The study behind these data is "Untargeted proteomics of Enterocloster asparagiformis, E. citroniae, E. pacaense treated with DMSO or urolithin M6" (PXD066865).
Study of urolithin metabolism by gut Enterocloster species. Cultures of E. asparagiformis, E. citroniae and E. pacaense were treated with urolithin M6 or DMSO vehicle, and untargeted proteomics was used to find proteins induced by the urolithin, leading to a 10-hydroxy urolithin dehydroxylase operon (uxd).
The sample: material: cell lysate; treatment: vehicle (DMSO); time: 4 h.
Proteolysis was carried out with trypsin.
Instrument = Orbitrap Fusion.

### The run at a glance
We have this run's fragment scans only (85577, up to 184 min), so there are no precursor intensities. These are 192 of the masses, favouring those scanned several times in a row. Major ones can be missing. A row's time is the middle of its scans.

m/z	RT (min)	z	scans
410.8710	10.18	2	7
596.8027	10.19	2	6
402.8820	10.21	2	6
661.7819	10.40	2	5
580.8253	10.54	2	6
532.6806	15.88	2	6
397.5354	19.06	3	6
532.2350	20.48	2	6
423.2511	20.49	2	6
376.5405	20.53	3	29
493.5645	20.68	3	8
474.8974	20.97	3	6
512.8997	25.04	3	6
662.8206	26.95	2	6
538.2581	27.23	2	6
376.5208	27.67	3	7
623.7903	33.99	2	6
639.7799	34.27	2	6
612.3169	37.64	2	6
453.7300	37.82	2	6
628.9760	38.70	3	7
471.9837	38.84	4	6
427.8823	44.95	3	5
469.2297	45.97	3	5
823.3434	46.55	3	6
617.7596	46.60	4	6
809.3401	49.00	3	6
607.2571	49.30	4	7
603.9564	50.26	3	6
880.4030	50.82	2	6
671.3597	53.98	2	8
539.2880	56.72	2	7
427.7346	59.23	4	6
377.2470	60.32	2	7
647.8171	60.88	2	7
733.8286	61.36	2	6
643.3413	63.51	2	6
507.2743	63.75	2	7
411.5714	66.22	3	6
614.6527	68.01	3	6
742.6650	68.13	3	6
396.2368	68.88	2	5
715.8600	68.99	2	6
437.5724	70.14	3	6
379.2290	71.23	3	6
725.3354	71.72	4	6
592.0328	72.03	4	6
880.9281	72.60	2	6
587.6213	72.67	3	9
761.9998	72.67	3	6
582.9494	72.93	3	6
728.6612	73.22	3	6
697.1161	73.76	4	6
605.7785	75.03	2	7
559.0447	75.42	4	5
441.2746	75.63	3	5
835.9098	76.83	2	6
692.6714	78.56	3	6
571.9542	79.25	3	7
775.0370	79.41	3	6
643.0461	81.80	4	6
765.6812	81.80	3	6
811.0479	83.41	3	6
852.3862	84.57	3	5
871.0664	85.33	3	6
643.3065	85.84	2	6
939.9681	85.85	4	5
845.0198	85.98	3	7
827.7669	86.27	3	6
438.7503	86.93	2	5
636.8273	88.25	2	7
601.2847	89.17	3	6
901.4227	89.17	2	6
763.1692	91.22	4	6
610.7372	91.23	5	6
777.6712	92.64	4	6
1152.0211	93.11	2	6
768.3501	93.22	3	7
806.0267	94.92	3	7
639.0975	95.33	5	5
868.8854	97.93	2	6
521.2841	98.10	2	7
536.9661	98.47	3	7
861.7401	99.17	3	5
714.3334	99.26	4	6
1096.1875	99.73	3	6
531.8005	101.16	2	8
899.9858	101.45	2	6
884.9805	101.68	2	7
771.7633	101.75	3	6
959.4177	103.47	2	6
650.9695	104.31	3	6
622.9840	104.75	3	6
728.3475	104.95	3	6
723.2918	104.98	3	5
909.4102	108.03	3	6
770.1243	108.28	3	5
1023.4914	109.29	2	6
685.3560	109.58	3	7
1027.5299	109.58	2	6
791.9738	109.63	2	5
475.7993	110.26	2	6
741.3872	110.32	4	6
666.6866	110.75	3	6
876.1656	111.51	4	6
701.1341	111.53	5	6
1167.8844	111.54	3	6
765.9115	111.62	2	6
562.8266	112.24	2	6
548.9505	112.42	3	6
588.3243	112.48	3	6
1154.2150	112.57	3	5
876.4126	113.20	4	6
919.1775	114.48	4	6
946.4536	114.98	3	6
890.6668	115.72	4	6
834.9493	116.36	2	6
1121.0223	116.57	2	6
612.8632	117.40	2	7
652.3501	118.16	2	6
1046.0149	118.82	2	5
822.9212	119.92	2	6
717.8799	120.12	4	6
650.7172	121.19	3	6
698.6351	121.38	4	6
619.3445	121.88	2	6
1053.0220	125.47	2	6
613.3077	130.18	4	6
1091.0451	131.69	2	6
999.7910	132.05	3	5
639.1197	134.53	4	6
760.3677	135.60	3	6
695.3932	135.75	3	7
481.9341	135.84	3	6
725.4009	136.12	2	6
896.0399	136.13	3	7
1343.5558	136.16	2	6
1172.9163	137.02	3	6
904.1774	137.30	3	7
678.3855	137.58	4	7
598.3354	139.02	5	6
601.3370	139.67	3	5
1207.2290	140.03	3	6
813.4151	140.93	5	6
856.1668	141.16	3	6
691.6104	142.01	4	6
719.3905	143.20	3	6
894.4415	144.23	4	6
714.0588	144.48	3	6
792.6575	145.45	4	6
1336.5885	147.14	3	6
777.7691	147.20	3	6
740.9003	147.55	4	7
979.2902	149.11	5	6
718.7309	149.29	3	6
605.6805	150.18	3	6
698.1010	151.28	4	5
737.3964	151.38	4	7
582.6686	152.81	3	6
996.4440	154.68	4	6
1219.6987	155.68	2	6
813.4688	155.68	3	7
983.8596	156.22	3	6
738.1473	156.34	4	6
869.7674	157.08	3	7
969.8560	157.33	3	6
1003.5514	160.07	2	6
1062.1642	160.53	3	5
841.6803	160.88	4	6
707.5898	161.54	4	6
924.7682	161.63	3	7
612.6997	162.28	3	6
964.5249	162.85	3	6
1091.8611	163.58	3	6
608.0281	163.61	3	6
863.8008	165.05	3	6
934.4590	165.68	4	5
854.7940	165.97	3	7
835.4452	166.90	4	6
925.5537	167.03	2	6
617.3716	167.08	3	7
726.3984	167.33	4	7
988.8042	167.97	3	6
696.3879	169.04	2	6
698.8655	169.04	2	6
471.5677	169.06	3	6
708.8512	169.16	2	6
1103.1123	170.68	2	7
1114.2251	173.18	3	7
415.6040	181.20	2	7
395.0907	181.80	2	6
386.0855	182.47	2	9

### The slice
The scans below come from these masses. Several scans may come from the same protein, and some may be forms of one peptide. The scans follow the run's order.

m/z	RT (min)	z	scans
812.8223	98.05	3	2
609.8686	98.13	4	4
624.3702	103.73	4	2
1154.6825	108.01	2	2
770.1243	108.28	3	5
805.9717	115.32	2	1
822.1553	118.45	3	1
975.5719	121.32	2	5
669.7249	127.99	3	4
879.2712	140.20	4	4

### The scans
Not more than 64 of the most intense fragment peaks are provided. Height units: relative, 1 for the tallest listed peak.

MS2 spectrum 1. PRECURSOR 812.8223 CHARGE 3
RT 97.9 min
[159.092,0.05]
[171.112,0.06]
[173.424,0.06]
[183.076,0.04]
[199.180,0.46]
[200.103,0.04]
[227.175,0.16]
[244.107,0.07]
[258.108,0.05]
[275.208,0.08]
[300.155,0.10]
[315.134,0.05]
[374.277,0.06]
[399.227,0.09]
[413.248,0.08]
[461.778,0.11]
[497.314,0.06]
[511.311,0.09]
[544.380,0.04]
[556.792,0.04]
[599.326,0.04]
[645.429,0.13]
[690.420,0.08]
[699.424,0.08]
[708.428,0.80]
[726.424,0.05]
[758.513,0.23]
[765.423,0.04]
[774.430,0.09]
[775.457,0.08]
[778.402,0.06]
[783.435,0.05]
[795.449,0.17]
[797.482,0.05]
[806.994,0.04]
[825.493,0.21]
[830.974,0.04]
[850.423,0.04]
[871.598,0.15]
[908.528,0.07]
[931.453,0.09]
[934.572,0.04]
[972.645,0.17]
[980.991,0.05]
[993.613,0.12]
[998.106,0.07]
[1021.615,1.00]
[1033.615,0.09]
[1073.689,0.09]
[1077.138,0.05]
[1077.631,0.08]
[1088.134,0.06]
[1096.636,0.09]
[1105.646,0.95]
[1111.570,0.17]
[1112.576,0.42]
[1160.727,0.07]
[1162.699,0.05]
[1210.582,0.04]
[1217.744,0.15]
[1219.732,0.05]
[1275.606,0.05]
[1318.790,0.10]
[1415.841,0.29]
Marked peaks: 171.112 internal-IG; 199.180 a2; 200.103 internal-AQ; 227.175 b2; 275.208 y2; 374.277 y3; 413.248 b8^2+; 461.778 b9^2+; 511.311 b10^2+; 544.380 y5; 645.429 y6; 699.424 y14-18^2+; 708.428 y14^2+; 726.424 b7; 758.513 y7; 774.430 b16-18^2+; 783.435 b16^2+; 797.482 y16-18^2+; 825.493 b8; 830.974 b17-18^2+; 871.598 y8; 972.645 y9; 993.613 a10; 998.106 y19^2+; 1021.615 b10; 1033.615 y20^2+; 1073.689 y10; 1077.138 y21^2+; 1077.631 y21^2+ isotope; 1096.636 y22-18^2+; 1105.646 y22^2+; 1160.727 y11; 1217.744 y12; 1318.790 y13; 1415.841 y14
First choice: LIGSAQRVPVPTGSTTILTAVVKK
Confidence: 99%
Competing matches: -

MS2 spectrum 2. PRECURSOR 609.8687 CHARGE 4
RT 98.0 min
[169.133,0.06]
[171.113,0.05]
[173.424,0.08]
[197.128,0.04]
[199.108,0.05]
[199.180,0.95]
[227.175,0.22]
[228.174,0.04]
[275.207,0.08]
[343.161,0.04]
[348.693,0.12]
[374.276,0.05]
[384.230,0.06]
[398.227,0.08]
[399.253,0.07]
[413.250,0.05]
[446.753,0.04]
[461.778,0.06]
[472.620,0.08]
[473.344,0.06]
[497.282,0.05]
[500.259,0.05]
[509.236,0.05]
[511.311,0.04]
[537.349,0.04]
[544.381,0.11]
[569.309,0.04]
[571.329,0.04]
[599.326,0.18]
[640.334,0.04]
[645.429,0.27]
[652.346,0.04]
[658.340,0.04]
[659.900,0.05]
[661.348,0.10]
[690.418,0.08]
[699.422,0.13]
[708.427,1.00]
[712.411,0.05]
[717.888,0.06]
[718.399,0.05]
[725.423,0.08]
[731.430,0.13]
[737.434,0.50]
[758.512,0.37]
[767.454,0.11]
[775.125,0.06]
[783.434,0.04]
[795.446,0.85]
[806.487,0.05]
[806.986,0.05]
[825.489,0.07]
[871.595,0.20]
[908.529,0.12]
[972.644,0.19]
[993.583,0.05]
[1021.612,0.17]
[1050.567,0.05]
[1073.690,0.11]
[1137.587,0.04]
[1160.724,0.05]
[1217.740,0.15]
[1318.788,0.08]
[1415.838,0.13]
The same neutral mass as scan 1, at another charge and at about the same time. The peaks in common include scan 1's y8, y9, y10, y11, y12, y13, y14 and y14^2+.
Marked peaks: 169.133 internal-VP-28; 171.113 internal-IG; 197.128 internal-VP; 199.108 internal-PT; 199.180 a2; 227.175 b2; 275.207 y2; 343.161 internal-PTGS; 374.276 y3; 413.250 b8^2+; 461.778 b9^2+; 472.620 y14^3+; 473.344 y4; 511.311 b10^2+; 537.349 y10^2+; 544.381 y5; 645.429 y6; 659.900 y13^2+; 699.422 y14-18^2+; 708.427 y14^2+; 737.434 y22^3+; 758.512 y7; 775.125 y23^3+; 783.434 b16^2+; 806.487 y16^2+; 806.986 y16^2+ isotope; 825.489 b8; 871.595 y8; 972.644 y9; 1021.612 b10; 1073.690 y10; 1160.724 y11; 1217.740 y12; 1318.788 y13; 1415.838 y14
First choice: LIGSAQRVPVPTGSTTILTAVVKK
Confidence: 99%
Competing matches: -

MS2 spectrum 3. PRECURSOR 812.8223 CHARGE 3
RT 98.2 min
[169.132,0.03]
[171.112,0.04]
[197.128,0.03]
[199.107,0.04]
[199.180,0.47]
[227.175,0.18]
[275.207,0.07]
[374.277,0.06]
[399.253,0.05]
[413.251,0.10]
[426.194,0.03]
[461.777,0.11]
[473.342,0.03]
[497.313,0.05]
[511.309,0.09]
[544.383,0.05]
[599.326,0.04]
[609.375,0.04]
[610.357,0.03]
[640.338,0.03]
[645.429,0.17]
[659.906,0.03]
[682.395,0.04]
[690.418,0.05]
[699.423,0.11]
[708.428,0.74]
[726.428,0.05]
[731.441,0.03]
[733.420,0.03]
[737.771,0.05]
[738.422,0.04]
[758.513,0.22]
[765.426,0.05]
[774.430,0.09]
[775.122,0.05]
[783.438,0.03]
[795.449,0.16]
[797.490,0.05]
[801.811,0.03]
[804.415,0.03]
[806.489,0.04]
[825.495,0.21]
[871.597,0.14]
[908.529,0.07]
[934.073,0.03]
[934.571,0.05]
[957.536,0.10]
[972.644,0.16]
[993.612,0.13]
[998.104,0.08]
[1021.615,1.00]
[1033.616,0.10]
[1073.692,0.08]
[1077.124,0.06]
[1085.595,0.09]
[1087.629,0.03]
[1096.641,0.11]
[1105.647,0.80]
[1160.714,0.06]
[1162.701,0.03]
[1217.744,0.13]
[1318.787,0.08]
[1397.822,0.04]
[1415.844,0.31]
Same precursor as scan 1 and at about the same time. Recurring here: scan 1's y12, y13, y14, y14^2+, y19^2+, y20^2+, y21^2+ and y22^2+.
Marked peaks: 169.132 internal-VP-28; 171.112 internal-IG; 197.128 internal-VP; 199.107 internal-PT; 199.180 a2; 227.175 b2; 275.207 y2; 374.277 y3; 413.251 b8^2+; 461.777 b9^2+; 473.342 y4; 511.309 b10^2+; 544.383 y5; 609.375 y12^2+; 610.357 b12^2+; 645.429 y6; 659.906 y13^2+; 682.395 b14^2+; 699.423 y14-18^2+; 708.428 y14^2+; 726.428 b7; 758.513 y7; 774.430 b16-18^2+; 783.438 b16^2+; 797.490 y16-18^2+; 806.489 y16^2+; 825.495 b8; 871.597 y8; 934.073 y18^2+; 934.571 y18^2+ isotope; 972.644 y9; 998.104 y19^2+; 1021.615 b10; 1033.616 y20^2+; 1073.692 y10; 1077.124 y21^2+; 1096.641 y22-18^2+; 1105.647 y22^2+; 1160.714 y11; 1217.744 y12; 1318.787 y13; 1397.822 y14-18; 1415.844 y14
First choice: LIGSAQRVPVPTGSTTILTAVVKK
Confidence: 99%
Competing matches: -

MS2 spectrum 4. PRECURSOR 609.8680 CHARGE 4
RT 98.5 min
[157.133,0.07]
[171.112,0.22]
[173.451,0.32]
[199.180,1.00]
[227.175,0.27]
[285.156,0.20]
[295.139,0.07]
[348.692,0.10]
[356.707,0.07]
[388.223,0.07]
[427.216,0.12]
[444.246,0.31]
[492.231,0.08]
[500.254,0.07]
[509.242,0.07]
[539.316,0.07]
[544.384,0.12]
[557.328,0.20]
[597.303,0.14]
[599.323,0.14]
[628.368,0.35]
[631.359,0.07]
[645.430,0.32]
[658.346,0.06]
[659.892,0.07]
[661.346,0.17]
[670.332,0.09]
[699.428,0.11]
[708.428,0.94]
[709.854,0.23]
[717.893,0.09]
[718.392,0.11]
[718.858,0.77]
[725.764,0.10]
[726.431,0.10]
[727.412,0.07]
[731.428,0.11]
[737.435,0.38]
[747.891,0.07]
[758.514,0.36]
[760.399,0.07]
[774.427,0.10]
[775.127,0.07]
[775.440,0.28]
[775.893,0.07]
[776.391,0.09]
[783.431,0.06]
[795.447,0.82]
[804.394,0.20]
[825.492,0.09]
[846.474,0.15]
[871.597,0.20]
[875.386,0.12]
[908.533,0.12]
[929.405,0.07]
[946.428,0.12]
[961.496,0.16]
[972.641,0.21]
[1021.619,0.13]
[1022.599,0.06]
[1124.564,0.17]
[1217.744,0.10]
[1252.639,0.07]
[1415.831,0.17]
Same neutral mass as scan 1, at another charge. Recurring here: scan 1's y5, y6, y7, y8, y9, y12, y14 and y14^2+.
Marked peaks: 171.112 internal-IG; 199.180 a2; 227.175 b2; 544.384 y5; 645.430 y6; 659.892 y13^2+; 699.428 y14-18^2+; 708.428 y14^2+; 726.431 b7; 737.435 y22^3+; 758.514 y7; 774.427 b16-18^2+; 775.127 y23^3+; 783.431 b16^2+; 825.492 b8; 871.597 y8; 972.641 y9; 1021.619 b10; 1217.744 y12; 1415.831 y14
First choice: LIGSAQRVPVPTGSTTILTAVVKK
Confidence: 99%
Competing matches: -

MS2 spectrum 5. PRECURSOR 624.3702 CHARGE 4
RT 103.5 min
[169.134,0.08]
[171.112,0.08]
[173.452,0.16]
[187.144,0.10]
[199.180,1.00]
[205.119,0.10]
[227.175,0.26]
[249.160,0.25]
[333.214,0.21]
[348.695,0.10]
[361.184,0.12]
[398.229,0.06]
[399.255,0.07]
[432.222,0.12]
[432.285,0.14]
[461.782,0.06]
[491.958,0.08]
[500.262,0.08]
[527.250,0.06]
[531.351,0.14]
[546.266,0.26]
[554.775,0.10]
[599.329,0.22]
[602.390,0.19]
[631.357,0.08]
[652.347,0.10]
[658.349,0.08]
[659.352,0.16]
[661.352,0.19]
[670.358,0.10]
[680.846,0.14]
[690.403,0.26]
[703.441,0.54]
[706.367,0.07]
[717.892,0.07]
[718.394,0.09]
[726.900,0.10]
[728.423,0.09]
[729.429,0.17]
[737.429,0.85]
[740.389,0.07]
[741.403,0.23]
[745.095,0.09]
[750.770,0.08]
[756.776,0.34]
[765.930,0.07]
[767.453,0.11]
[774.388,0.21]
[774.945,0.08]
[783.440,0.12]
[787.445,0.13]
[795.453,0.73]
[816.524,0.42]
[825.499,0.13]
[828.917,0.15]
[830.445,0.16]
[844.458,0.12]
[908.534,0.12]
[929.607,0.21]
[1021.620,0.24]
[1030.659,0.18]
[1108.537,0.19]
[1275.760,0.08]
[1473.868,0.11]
Compared with scan 2, the neutral mass is about 58.01 Da heavier. The peaks in common include scan 2's b2, b8, b9^2+, b10 and b16^2+. Moved by the same mass: that scan's y2 to 333.214, y3 to 432.285, y4 to 531.351, y5 to 602.390, y6 to 703.441.
Marked peaks: 171.112 internal-IG; 199.180 a2; 205.119 y1; 227.175 b2; 333.214 y2; 432.285 y3; 461.782 b9^2+; 491.958 y14^3+; 531.351 y4; 602.390 y5; 703.441 y6; 728.423 y14-18^2+; 737.429 y14^2+; 756.776 y22^3+; 783.440 b16^2+; 816.524 y7; 825.499 b8; 929.607 y8; 1021.620 b10; 1030.659 y9; 1275.760 y12; 1473.868 y14
First choice: LIGSAQRVPVPTGSTTILTAVVKK[+58.0055]
Confidence: 60%
Competing matches: LIGSAQRVPVPTGSTTILTAVVK[+58.0055]K (15%)
The peaks do not settle the modification site.

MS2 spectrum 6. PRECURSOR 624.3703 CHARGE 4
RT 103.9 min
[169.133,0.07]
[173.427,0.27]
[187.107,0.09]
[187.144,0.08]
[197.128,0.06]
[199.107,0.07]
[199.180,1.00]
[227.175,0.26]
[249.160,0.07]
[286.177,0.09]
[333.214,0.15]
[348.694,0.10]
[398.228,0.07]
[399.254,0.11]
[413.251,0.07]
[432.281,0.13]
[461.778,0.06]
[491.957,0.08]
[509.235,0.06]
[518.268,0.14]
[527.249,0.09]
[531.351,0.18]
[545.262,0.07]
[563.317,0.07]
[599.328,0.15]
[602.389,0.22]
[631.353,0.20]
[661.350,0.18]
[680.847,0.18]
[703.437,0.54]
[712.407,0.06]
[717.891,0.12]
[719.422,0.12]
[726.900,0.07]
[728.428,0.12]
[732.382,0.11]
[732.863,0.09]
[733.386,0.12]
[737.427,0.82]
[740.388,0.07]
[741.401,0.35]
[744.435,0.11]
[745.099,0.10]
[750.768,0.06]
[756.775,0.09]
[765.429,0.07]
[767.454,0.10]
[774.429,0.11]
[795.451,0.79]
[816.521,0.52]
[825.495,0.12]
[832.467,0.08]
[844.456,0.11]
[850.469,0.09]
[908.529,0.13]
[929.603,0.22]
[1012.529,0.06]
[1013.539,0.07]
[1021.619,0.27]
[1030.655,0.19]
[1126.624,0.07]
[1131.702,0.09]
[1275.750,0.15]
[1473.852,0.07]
Marked peaks: 169.133 internal-VP-28; 197.128 internal-VP; 199.107 internal-PT; 199.180 a2; 227.175 b2; 286.177 internal-VK[+58.0055]; 333.214 y2; 413.251 b8^2+; 432.281 y3; 461.778 b9^2+; 491.957 y14^3+; 531.351 y4; 602.389 y5; 703.437 y6; 728.428 y14-18^2+; 737.427 y14^2+; 756.775 y22^3+; 774.429 b16-18^2+; 816.521 y7; 825.495 b8; 929.603 y8; 1021.619 b10; 1030.655 y9; 1131.702 y10; 1275.750 y12; 1473.852 y14
First choice: LIGSAQRVPVPTGSTTILTAVVK[+58.0055]K
Confidence: 45%
Competing matches: LIGSAQRVPVPTGSTTILTAVVKK[+58.0055] (30%)
The peaks do not settle the modification site.

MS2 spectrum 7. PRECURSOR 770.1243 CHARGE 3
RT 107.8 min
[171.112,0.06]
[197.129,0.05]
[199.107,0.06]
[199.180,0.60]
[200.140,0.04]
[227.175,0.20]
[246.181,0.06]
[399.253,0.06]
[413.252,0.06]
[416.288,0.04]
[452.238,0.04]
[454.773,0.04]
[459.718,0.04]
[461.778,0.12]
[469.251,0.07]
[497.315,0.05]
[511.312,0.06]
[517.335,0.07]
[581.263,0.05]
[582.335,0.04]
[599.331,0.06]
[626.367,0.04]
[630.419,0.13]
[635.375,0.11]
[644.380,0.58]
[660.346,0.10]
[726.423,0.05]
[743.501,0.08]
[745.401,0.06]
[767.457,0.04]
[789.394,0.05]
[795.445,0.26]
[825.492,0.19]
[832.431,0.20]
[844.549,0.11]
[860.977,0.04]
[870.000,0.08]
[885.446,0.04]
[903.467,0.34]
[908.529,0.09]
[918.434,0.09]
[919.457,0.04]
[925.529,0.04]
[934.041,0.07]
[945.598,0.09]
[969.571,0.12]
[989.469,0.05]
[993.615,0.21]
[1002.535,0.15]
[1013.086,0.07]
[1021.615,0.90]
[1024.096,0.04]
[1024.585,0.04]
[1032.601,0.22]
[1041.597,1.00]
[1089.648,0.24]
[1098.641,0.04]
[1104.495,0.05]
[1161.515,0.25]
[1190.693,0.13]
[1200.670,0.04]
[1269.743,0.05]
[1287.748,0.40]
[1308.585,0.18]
Relative to scan 4, the neutral mass is about 128.09 Da lighter. The peaks in common include scan 4's b2, b7, b8 and b10. Moved by the same mass: scan 4's y5 to 416.288 (y4 here), y6 to 517.335 (y5 here), y7 to 630.419 (y6 here), y8 to 743.501 (y7 here), y9 to 844.549 (y8 here).
Marked peaks: 171.112 internal-IG; 197.129 internal-VP; 199.107 internal-PT; 199.180 a2; 227.175 b2; 246.181 y2; 413.252 b8^2+; 416.288 y4; 461.778 b9^2+; 511.312 b10^2+; 517.335 y5; 630.419 y6; 635.375 y13-18^2+; 644.380 y13^2+; 726.423 b7; 743.501 y7; 825.492 b8; 844.549 y8; 925.529 y18-17^2+; 934.041 y18^2+; 945.598 y9; 969.571 y19^2+; 993.615 a10; 1013.086 y20^2+; 1021.615 b10; 1032.601 y21-18^2+; 1041.597 y21^2+; 1089.648 y11; 1190.693 y12; 1269.743 y13-18; 1287.748 y13
First choice: LIGSAQRVPVPTGSTTILTAVVK
Confidence: 99%
Competing matches: -

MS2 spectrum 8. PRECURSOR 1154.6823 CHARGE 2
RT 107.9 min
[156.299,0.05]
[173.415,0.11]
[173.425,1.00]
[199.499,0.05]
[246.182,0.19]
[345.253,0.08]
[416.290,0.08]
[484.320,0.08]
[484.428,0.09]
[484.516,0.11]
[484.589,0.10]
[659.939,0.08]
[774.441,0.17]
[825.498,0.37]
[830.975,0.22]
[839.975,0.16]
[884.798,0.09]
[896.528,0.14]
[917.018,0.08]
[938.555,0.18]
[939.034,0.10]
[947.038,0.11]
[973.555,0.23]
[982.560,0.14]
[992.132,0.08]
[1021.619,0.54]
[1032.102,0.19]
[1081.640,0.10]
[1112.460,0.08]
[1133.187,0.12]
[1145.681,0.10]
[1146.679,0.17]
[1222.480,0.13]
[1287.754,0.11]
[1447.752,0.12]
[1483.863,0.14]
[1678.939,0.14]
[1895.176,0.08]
Same neutral mass as scan 7, at another charge and at about the same time. The peaks in common include that scan's b8, b10, y2, y4 and y13.
Marked peaks: 246.182 y2; 345.253 y3; 416.290 y4; 774.441 b16-18^2+; 825.498 b8; 830.975 b17-18^2+; 839.975 b17^2+; 896.528 b18^2+; 947.038 b19^2+; 973.555 b20-18^2+; 982.560 b20^2+; 1021.619 b10; 1032.102 b21^2+; 1081.640 b22^2+; 1145.681 precursor-18^2+; 1287.754 y13; 1483.863 y15; 1678.939 b17
First choice: LIGSAQRVPVPTGSTTILTAVVK
Confidence: 90%
Competing matches: -

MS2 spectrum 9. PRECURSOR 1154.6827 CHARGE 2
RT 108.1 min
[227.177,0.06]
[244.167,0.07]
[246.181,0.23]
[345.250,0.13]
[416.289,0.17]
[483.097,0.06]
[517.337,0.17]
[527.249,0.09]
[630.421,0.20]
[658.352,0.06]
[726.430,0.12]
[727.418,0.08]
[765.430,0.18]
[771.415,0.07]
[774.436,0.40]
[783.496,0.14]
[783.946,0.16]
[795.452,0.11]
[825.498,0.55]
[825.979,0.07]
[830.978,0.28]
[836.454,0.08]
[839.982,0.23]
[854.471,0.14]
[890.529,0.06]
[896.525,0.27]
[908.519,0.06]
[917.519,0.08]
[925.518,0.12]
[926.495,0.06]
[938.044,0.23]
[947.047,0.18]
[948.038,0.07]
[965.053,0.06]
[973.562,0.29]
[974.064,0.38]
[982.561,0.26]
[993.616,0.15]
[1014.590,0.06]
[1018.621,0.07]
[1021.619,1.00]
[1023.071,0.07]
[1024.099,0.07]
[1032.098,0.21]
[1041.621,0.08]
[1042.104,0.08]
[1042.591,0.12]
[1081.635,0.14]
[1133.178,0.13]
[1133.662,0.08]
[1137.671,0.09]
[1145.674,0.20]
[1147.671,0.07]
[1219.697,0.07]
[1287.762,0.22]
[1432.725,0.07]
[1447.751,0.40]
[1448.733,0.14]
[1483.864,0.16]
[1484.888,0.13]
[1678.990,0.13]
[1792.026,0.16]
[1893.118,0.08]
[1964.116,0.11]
Same neutral mass as scan 7, at another charge and at about the same time. Shared peaks include scan 7's b7, b8, b10, y2, y4, y5, y6 and y13.
Marked peaks: 227.177 b2; 246.181 y2; 345.250 y3; 416.289 y4; 517.337 y5; 630.421 y6; 726.430 b7; 774.436 b16-18^2+; 825.498 b8; 830.978 b17-18^2+; 839.982 b17^2+; 896.525 b18^2+; 938.044 b19-18^2+; 947.047 b19^2+; 973.562 b20-18^2+; 974.064 b20-18^2+ isotope; 982.561 b20^2+; 1021.619 b10; 1032.098 b21^2+; 1081.635 b22^2+; 1145.674 precursor-18^2+; 1287.762 y13; 1483.864 y15; 1792.026 b18; 1964.116 b20
First choice: LIGSAQRVPVPTGSTTILTAVVK
Confidence: 99%
Competing matches: -

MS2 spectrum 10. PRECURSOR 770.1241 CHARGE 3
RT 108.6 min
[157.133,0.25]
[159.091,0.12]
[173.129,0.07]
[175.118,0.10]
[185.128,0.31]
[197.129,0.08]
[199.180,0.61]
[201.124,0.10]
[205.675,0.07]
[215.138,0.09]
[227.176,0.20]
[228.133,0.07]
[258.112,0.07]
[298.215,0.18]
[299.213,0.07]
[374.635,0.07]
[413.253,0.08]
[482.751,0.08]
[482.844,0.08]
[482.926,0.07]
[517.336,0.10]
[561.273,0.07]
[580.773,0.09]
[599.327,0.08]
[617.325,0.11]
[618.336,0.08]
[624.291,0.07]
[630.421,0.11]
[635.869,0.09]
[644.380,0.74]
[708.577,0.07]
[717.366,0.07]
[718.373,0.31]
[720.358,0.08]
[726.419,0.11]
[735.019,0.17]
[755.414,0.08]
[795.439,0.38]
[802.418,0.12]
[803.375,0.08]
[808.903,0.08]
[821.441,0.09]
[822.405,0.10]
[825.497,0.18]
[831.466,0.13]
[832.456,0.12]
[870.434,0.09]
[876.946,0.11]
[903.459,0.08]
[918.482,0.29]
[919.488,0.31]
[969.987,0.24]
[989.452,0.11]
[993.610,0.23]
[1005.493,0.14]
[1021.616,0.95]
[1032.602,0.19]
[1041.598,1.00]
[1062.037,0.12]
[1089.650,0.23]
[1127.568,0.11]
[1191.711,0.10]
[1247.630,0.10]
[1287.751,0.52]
Same neutral mass as scan 9, at another charge and at about the same time. Recurring here: scan 9's b2, b7, b8, b10, y5, y6 and y13.
Marked peaks: 173.129 y3^2+; 197.129 internal-VP; 199.180 a2; 215.138 internal-TI; 227.176 b2; 413.253 b8^2+; 517.336 y5; 630.421 y6; 635.869 y13-17^2+; 644.380 y13^2+; 726.419 b7; 825.497 b8; 831.466 b17-17^2+; 1021.616 b10; 1032.602 y21-18^2+; 1041.598 y21^2+; 1089.650 y11; 1287.751 y13
First choice: LIGSAQRVPVPTGSTTILTAVVK
Confidence: 90%
Competing matches: -

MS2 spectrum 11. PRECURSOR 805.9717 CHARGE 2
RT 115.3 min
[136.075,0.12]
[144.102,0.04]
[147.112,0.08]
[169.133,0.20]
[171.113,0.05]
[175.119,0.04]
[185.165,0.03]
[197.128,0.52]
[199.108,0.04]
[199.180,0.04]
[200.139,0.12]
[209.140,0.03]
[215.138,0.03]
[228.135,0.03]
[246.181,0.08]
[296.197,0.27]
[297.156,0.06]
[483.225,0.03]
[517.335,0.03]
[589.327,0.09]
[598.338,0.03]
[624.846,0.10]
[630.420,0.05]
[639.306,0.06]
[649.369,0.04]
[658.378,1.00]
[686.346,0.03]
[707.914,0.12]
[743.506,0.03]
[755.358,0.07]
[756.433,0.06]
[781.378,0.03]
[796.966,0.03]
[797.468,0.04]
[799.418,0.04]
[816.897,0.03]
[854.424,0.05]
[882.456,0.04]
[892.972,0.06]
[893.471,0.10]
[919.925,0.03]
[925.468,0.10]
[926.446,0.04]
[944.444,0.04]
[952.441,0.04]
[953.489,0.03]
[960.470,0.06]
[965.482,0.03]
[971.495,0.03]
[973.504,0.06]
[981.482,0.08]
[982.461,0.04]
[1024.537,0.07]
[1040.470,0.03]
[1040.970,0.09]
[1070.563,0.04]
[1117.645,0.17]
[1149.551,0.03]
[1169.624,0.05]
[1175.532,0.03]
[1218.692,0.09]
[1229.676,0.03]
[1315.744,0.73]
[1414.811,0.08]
Compared with scan 9, the neutral mass is about 697.42 Da lighter. Recurring here: that scan's y2, y5 and y6.
Marked peaks: 147.112 y1; 169.133 a2; 171.113 internal-AV; 197.128 b2; 199.108 internal-PT; 215.138 internal-TI; 246.181 y2; 296.197 b3; 517.335 y5; 630.420 y6; 649.369 y13-18^2+; 658.378 y13^2+; 707.914 y14^2+; 743.506 y7; 756.433 y15^2+; 796.966 precursor-18^2+; 797.468 precursor-18^2+ isotope; 1117.645 y11; 1218.692 y12; 1315.744 y13; 1414.811 y14
First choice: VPVPTGS[+27.9949]TTILTAVVK
Confidence: 55%
Competing matches: VPVPTGST[+27.9949]TILTAVVK (15%); VPVPTGSTT[+27.9949]ILTAVVK (15%)
The peaks do not settle the modification site.

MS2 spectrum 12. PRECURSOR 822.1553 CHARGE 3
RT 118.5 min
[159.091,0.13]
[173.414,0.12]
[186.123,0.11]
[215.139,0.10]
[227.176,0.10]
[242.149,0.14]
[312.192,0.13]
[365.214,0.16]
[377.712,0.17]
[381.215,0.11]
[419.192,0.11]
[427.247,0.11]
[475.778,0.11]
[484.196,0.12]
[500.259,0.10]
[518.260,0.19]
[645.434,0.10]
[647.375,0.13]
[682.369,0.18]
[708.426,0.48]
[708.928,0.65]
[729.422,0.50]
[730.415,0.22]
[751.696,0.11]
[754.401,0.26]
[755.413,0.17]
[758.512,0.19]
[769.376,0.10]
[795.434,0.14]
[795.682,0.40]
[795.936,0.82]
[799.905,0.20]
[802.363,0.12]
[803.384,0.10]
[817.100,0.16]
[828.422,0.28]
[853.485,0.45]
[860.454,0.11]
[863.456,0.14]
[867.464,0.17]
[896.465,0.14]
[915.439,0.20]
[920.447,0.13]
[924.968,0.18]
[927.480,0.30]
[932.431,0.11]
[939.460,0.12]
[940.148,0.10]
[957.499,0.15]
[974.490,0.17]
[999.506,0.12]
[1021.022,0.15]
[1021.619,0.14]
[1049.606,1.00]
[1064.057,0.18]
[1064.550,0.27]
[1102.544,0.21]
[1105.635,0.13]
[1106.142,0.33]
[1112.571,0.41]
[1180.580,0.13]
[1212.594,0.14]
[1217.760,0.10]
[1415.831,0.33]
Marked peaks: 227.176 a2; 312.192 b3; 377.712 b7^2+; 381.215 b4-18; 427.247 b8^2+; 475.778 b9^2+; 645.434 y6; 708.426 y14^2+; 708.928 y14^2+ isotope; 758.512 y7; 853.485 b8; 1021.619 a10; 1049.606 b10; 1105.635 y22^2+; 1106.142 y22^2+ isotope; 1217.760 y12; 1415.831 y14
First choice: [+27.9949]-LIGSAQRVPVPTGSTTILTAVVKK
Confidence: 30%
Competing matches: -

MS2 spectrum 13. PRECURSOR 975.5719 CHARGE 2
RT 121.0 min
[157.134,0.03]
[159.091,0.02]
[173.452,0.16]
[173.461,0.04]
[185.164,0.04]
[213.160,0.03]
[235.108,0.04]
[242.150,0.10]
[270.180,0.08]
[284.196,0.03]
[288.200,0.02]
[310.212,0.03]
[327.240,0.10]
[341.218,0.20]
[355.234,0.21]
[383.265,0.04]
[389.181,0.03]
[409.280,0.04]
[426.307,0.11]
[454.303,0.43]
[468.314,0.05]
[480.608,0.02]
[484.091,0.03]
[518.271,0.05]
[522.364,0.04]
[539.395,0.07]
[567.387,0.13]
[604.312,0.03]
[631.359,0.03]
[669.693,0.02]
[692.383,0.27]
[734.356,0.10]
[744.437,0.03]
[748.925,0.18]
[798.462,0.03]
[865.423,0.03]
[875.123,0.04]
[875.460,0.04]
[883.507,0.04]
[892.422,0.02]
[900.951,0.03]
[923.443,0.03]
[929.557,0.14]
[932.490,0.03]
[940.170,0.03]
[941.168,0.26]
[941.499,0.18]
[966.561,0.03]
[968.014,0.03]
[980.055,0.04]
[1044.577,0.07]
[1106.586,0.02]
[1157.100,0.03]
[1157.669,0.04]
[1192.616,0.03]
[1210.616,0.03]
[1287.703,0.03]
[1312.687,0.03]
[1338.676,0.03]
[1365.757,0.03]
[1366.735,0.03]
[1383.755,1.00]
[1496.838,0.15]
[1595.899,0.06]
Marked peaks: 157.134 a2; 185.164 internal-LV-28; 213.160 internal-LV; 242.150 b3; 270.180 internal-GLV; 284.196 internal-IGL; 310.212 internal-VIP; 327.240 a4; 355.234 b4; 383.265 internal-IGLV; 426.307 a5; 454.303 b5; 518.271 y5; 539.395 a6; 567.387 b6; 631.359 y6; 692.383 y13^2+; 744.437 y7; 748.925 y14^2+; 798.462 y15^2+; 883.507 y17^2+; 929.557 y9; 966.561 precursor-18^2+; 1044.577 y10; 1157.669 y11; 1365.757 y13-18; 1366.735 y13-17; 1383.755 y13; 1496.838 y14; 1595.899 y15
First choice: AIGLVIPELN[+0.9840]GKLIGSAQR
Confidence: 99%
Competing matches: -

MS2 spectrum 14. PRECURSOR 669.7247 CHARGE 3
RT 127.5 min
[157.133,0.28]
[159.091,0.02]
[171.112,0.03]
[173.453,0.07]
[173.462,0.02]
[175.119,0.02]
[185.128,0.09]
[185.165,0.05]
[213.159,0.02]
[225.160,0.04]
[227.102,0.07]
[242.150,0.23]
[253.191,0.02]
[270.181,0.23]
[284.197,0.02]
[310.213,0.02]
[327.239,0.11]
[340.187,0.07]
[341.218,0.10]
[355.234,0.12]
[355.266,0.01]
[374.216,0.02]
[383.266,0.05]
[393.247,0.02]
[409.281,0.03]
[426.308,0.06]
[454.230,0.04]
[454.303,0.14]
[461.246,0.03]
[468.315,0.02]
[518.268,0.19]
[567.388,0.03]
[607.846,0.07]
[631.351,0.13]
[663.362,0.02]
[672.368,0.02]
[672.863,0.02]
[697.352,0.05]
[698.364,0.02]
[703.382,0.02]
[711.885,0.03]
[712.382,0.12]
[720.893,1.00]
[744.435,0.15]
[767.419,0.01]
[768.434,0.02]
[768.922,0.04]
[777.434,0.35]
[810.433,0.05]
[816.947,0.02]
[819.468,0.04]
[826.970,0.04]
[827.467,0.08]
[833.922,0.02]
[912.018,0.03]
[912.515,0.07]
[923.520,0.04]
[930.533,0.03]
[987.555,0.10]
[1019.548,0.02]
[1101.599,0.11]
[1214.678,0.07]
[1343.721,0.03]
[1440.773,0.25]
Relative to scan 13, the neutral mass is about 57.02 Da heavier. Shared peaks include scan 13's b3, b4, b5, b6, y5, y6 and y7. Moved by the same mass, divided by the ion's charge: that scan's y10 to 1101.599, y11 to 1214.678, y13 to 1440.773, y13^2+ to 720.893, y14^2+ to 777.434.
Marked peaks: 157.133 a2; 171.112 internal-IG; 175.119 y1; 185.128 b2; 185.165 internal-LV-28; 213.159 internal-LV; 227.102 internal-PE; 242.150 b3; 270.181 internal-GLV; 284.197 internal-IGL; 310.213 internal-VIP; 327.239 a4; 340.187 internal-IPE; 355.234 b4; 374.216 y3; 383.266 internal-IGLV; 426.308 a5; 454.230 internal-PELN; 454.303 b5; 461.246 y4; 518.268 y5; 567.388 b6; 607.846 y11^2+; 631.351 y6; 663.362 y12-18^2+; 672.368 y12^2+; 697.352 internal-PELNGK[+58.0055]; 711.885 y13-18^2+; 712.382 y13-17^2+; 720.893 y13^2+; 744.435 y7; 768.434 y14-18^2+; 768.922 y14-17^2+; 777.434 y14^2+; 826.970 y15^2+; 912.018 y17^2+; 912.515 y8-18; 930.533 y8; 987.555 y9; 1101.599 y10; 1214.678 y11; 1343.721 y12; 1440.773 y13
First choice: AIGLVIPELNGK[+58.0055]LIGSAQR
Confidence: 75%
Competing matches: -

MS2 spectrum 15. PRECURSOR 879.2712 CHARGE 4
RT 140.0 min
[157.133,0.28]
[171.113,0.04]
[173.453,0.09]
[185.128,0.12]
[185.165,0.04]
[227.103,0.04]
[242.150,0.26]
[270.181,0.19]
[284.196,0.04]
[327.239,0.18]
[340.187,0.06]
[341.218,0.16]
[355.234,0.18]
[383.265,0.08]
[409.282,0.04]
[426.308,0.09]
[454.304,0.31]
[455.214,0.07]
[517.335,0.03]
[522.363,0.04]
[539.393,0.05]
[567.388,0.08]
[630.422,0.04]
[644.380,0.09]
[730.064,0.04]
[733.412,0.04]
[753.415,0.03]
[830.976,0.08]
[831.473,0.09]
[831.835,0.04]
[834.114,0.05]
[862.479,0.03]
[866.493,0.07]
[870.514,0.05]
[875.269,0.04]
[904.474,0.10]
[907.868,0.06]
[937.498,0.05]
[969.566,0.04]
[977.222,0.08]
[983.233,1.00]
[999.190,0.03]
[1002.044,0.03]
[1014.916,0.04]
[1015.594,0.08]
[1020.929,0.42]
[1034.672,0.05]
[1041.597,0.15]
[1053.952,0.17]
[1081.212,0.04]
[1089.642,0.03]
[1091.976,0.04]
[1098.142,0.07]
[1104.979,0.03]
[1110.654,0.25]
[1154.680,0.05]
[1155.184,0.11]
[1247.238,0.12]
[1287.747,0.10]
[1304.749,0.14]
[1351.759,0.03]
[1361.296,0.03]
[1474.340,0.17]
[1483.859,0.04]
Against scan 13, this peptide measures about 1563.93 Da heavier. The peaks in common include that scan's b3, b4, b5 and b6. Shifted by that mass, divided by the ion's charge: that scan's y13^2+ to 1474.340 (y29^2+ here).
Marked peaks: 157.133 a2; 171.113 internal-IG; 185.128 b2; 227.103 internal-PE; 242.150 b3; 270.181 internal-GLV; 284.196 internal-IGL; 327.239 y3-18; 340.187 internal-IPE; 355.234 b4; 383.265 internal-IGLV; 426.308 a5; 454.304 b5; 455.214 internal-PELN[+0.9840]; 517.335 y5; 539.393 a6; 567.388 b6; 630.422 y6; 644.380 y13^2+; 831.835 y25^3+; 907.868 y27^3+; 969.566 y19^2+; 983.233 y29^3+; 1015.594 y10-17; 1020.929 y30^3+; 1041.597 y21^2+; 1053.952 y31^3+; 1089.642 y11; 1098.142 y22^2+; 1110.654 y33^3+; 1154.680 y23^2+; 1155.184 y23^2+ isotope; 1247.238 y25^2+; 1287.747 y13; 1304.749 y26^2+; 1361.296 y27^2+; 1474.340 y29^2+; 1483.859 y15
First choice: AIGLVIPELN[+0.9840]GKLIGSAQRVPVPTGSTTILTAVVK
Confidence: 95%
Competing matches: -

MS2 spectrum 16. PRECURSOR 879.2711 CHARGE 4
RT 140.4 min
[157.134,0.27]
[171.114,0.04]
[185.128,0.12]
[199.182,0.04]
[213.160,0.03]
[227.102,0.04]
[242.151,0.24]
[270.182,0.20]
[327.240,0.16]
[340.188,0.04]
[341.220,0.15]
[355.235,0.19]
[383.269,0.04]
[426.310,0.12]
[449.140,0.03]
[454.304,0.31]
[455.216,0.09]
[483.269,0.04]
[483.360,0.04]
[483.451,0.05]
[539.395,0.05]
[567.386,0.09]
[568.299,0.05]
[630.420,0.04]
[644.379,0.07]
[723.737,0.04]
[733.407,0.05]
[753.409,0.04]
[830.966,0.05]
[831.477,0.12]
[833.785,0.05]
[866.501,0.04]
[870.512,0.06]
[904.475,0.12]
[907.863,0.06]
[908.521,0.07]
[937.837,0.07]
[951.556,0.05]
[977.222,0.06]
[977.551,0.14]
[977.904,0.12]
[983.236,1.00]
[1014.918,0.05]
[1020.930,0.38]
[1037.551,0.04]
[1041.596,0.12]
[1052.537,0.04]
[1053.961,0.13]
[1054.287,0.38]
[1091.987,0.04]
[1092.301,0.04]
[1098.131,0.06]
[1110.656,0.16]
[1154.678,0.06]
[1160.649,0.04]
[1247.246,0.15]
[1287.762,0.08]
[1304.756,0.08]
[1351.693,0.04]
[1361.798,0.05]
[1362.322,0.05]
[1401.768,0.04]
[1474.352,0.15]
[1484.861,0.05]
The same precursor as scan 15 and at about the same time. Shared peaks include scan 15's y25^2+, y26^2+, y27^3+, y29^2+, y29^3+, y30^3+, y31^3+ and y33^3+.
Marked peaks: 157.134 a2; 171.114 internal-IG; 185.128 b2; 213.160 internal-LV; 227.102 internal-PE; 242.151 b3; 270.182 internal-GLV; 327.240 y3-18; 340.188 internal-IPE; 355.235 b4; 383.269 internal-IGLV; 426.310 a5; 454.304 b5; 455.216 internal-PELN[+0.9840]; 539.395 a6; 567.386 b6; 630.420 y6; 644.379 y13^2+; 907.863 y27^3+; 983.236 y29^3+; 1020.930 y30^3+; 1041.596 y21^2+; 1053.961 y31^3+; 1054.287 y31^3+ isotope; 1098.131 y22^2+; 1110.656 y33^3+; 1154.678 y23^2+; 1247.246 y25^2+; 1287.762 y13; 1304.756 y26^2+; 1474.352 y29^2+
First choice: AIGLVIPELN[+0.9840]GKLIGSAQRVPVPTGSTTILTAVVK
Confidence: 90%
Competing matches: -

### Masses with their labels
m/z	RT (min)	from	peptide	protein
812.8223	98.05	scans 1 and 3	LIGSAQRVPVPTGSTTILTAVVKK	gap
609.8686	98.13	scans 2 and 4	LIGSAQRVPVPTGSTTILTAVVKK	gap
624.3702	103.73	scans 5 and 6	LIGSAQRVPVPTGSTTILTAVVKK[+58.0055] (uncertain)	gap, if the peptide is right
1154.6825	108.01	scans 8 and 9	LIGSAQRVPVPTGSTTILTAVVK	gap
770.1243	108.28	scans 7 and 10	LIGSAQRVPVPTGSTTILTAVVK	gap
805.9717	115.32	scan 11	VPVPTGS[+27.9949]TTILTAVVK (site uncertain)	gap
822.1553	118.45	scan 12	[+27.9949]-LIGSAQRVPVPTGSTTILTAVVKK (only a guess)	gap, if the peptide is right
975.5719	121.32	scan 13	AIGLVIPELN[+0.9840]GKLIGSAQR	gap
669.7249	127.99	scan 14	AIGLVIPELNGK[+58.0055]LIGSAQR (uncertain)	gap, if the peptide is right
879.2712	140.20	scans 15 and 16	AIGLVIPELN[+0.9840]GKLIGSAQRVPVPTGSTTILTAVVK	gap

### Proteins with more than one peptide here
- Scans 1, 2, 3, 4, 7, 8, 9, 10, 11, 13, 15 and 16: 5 peptides of Glyceraldehyde-3-phosphate dehydrogenase (gap, A0ABV1D812, Enterocloster hominis). These scans cover residues 223-258 of its 343 residues. Scans 5, 6, 12 and 14 may belong here too.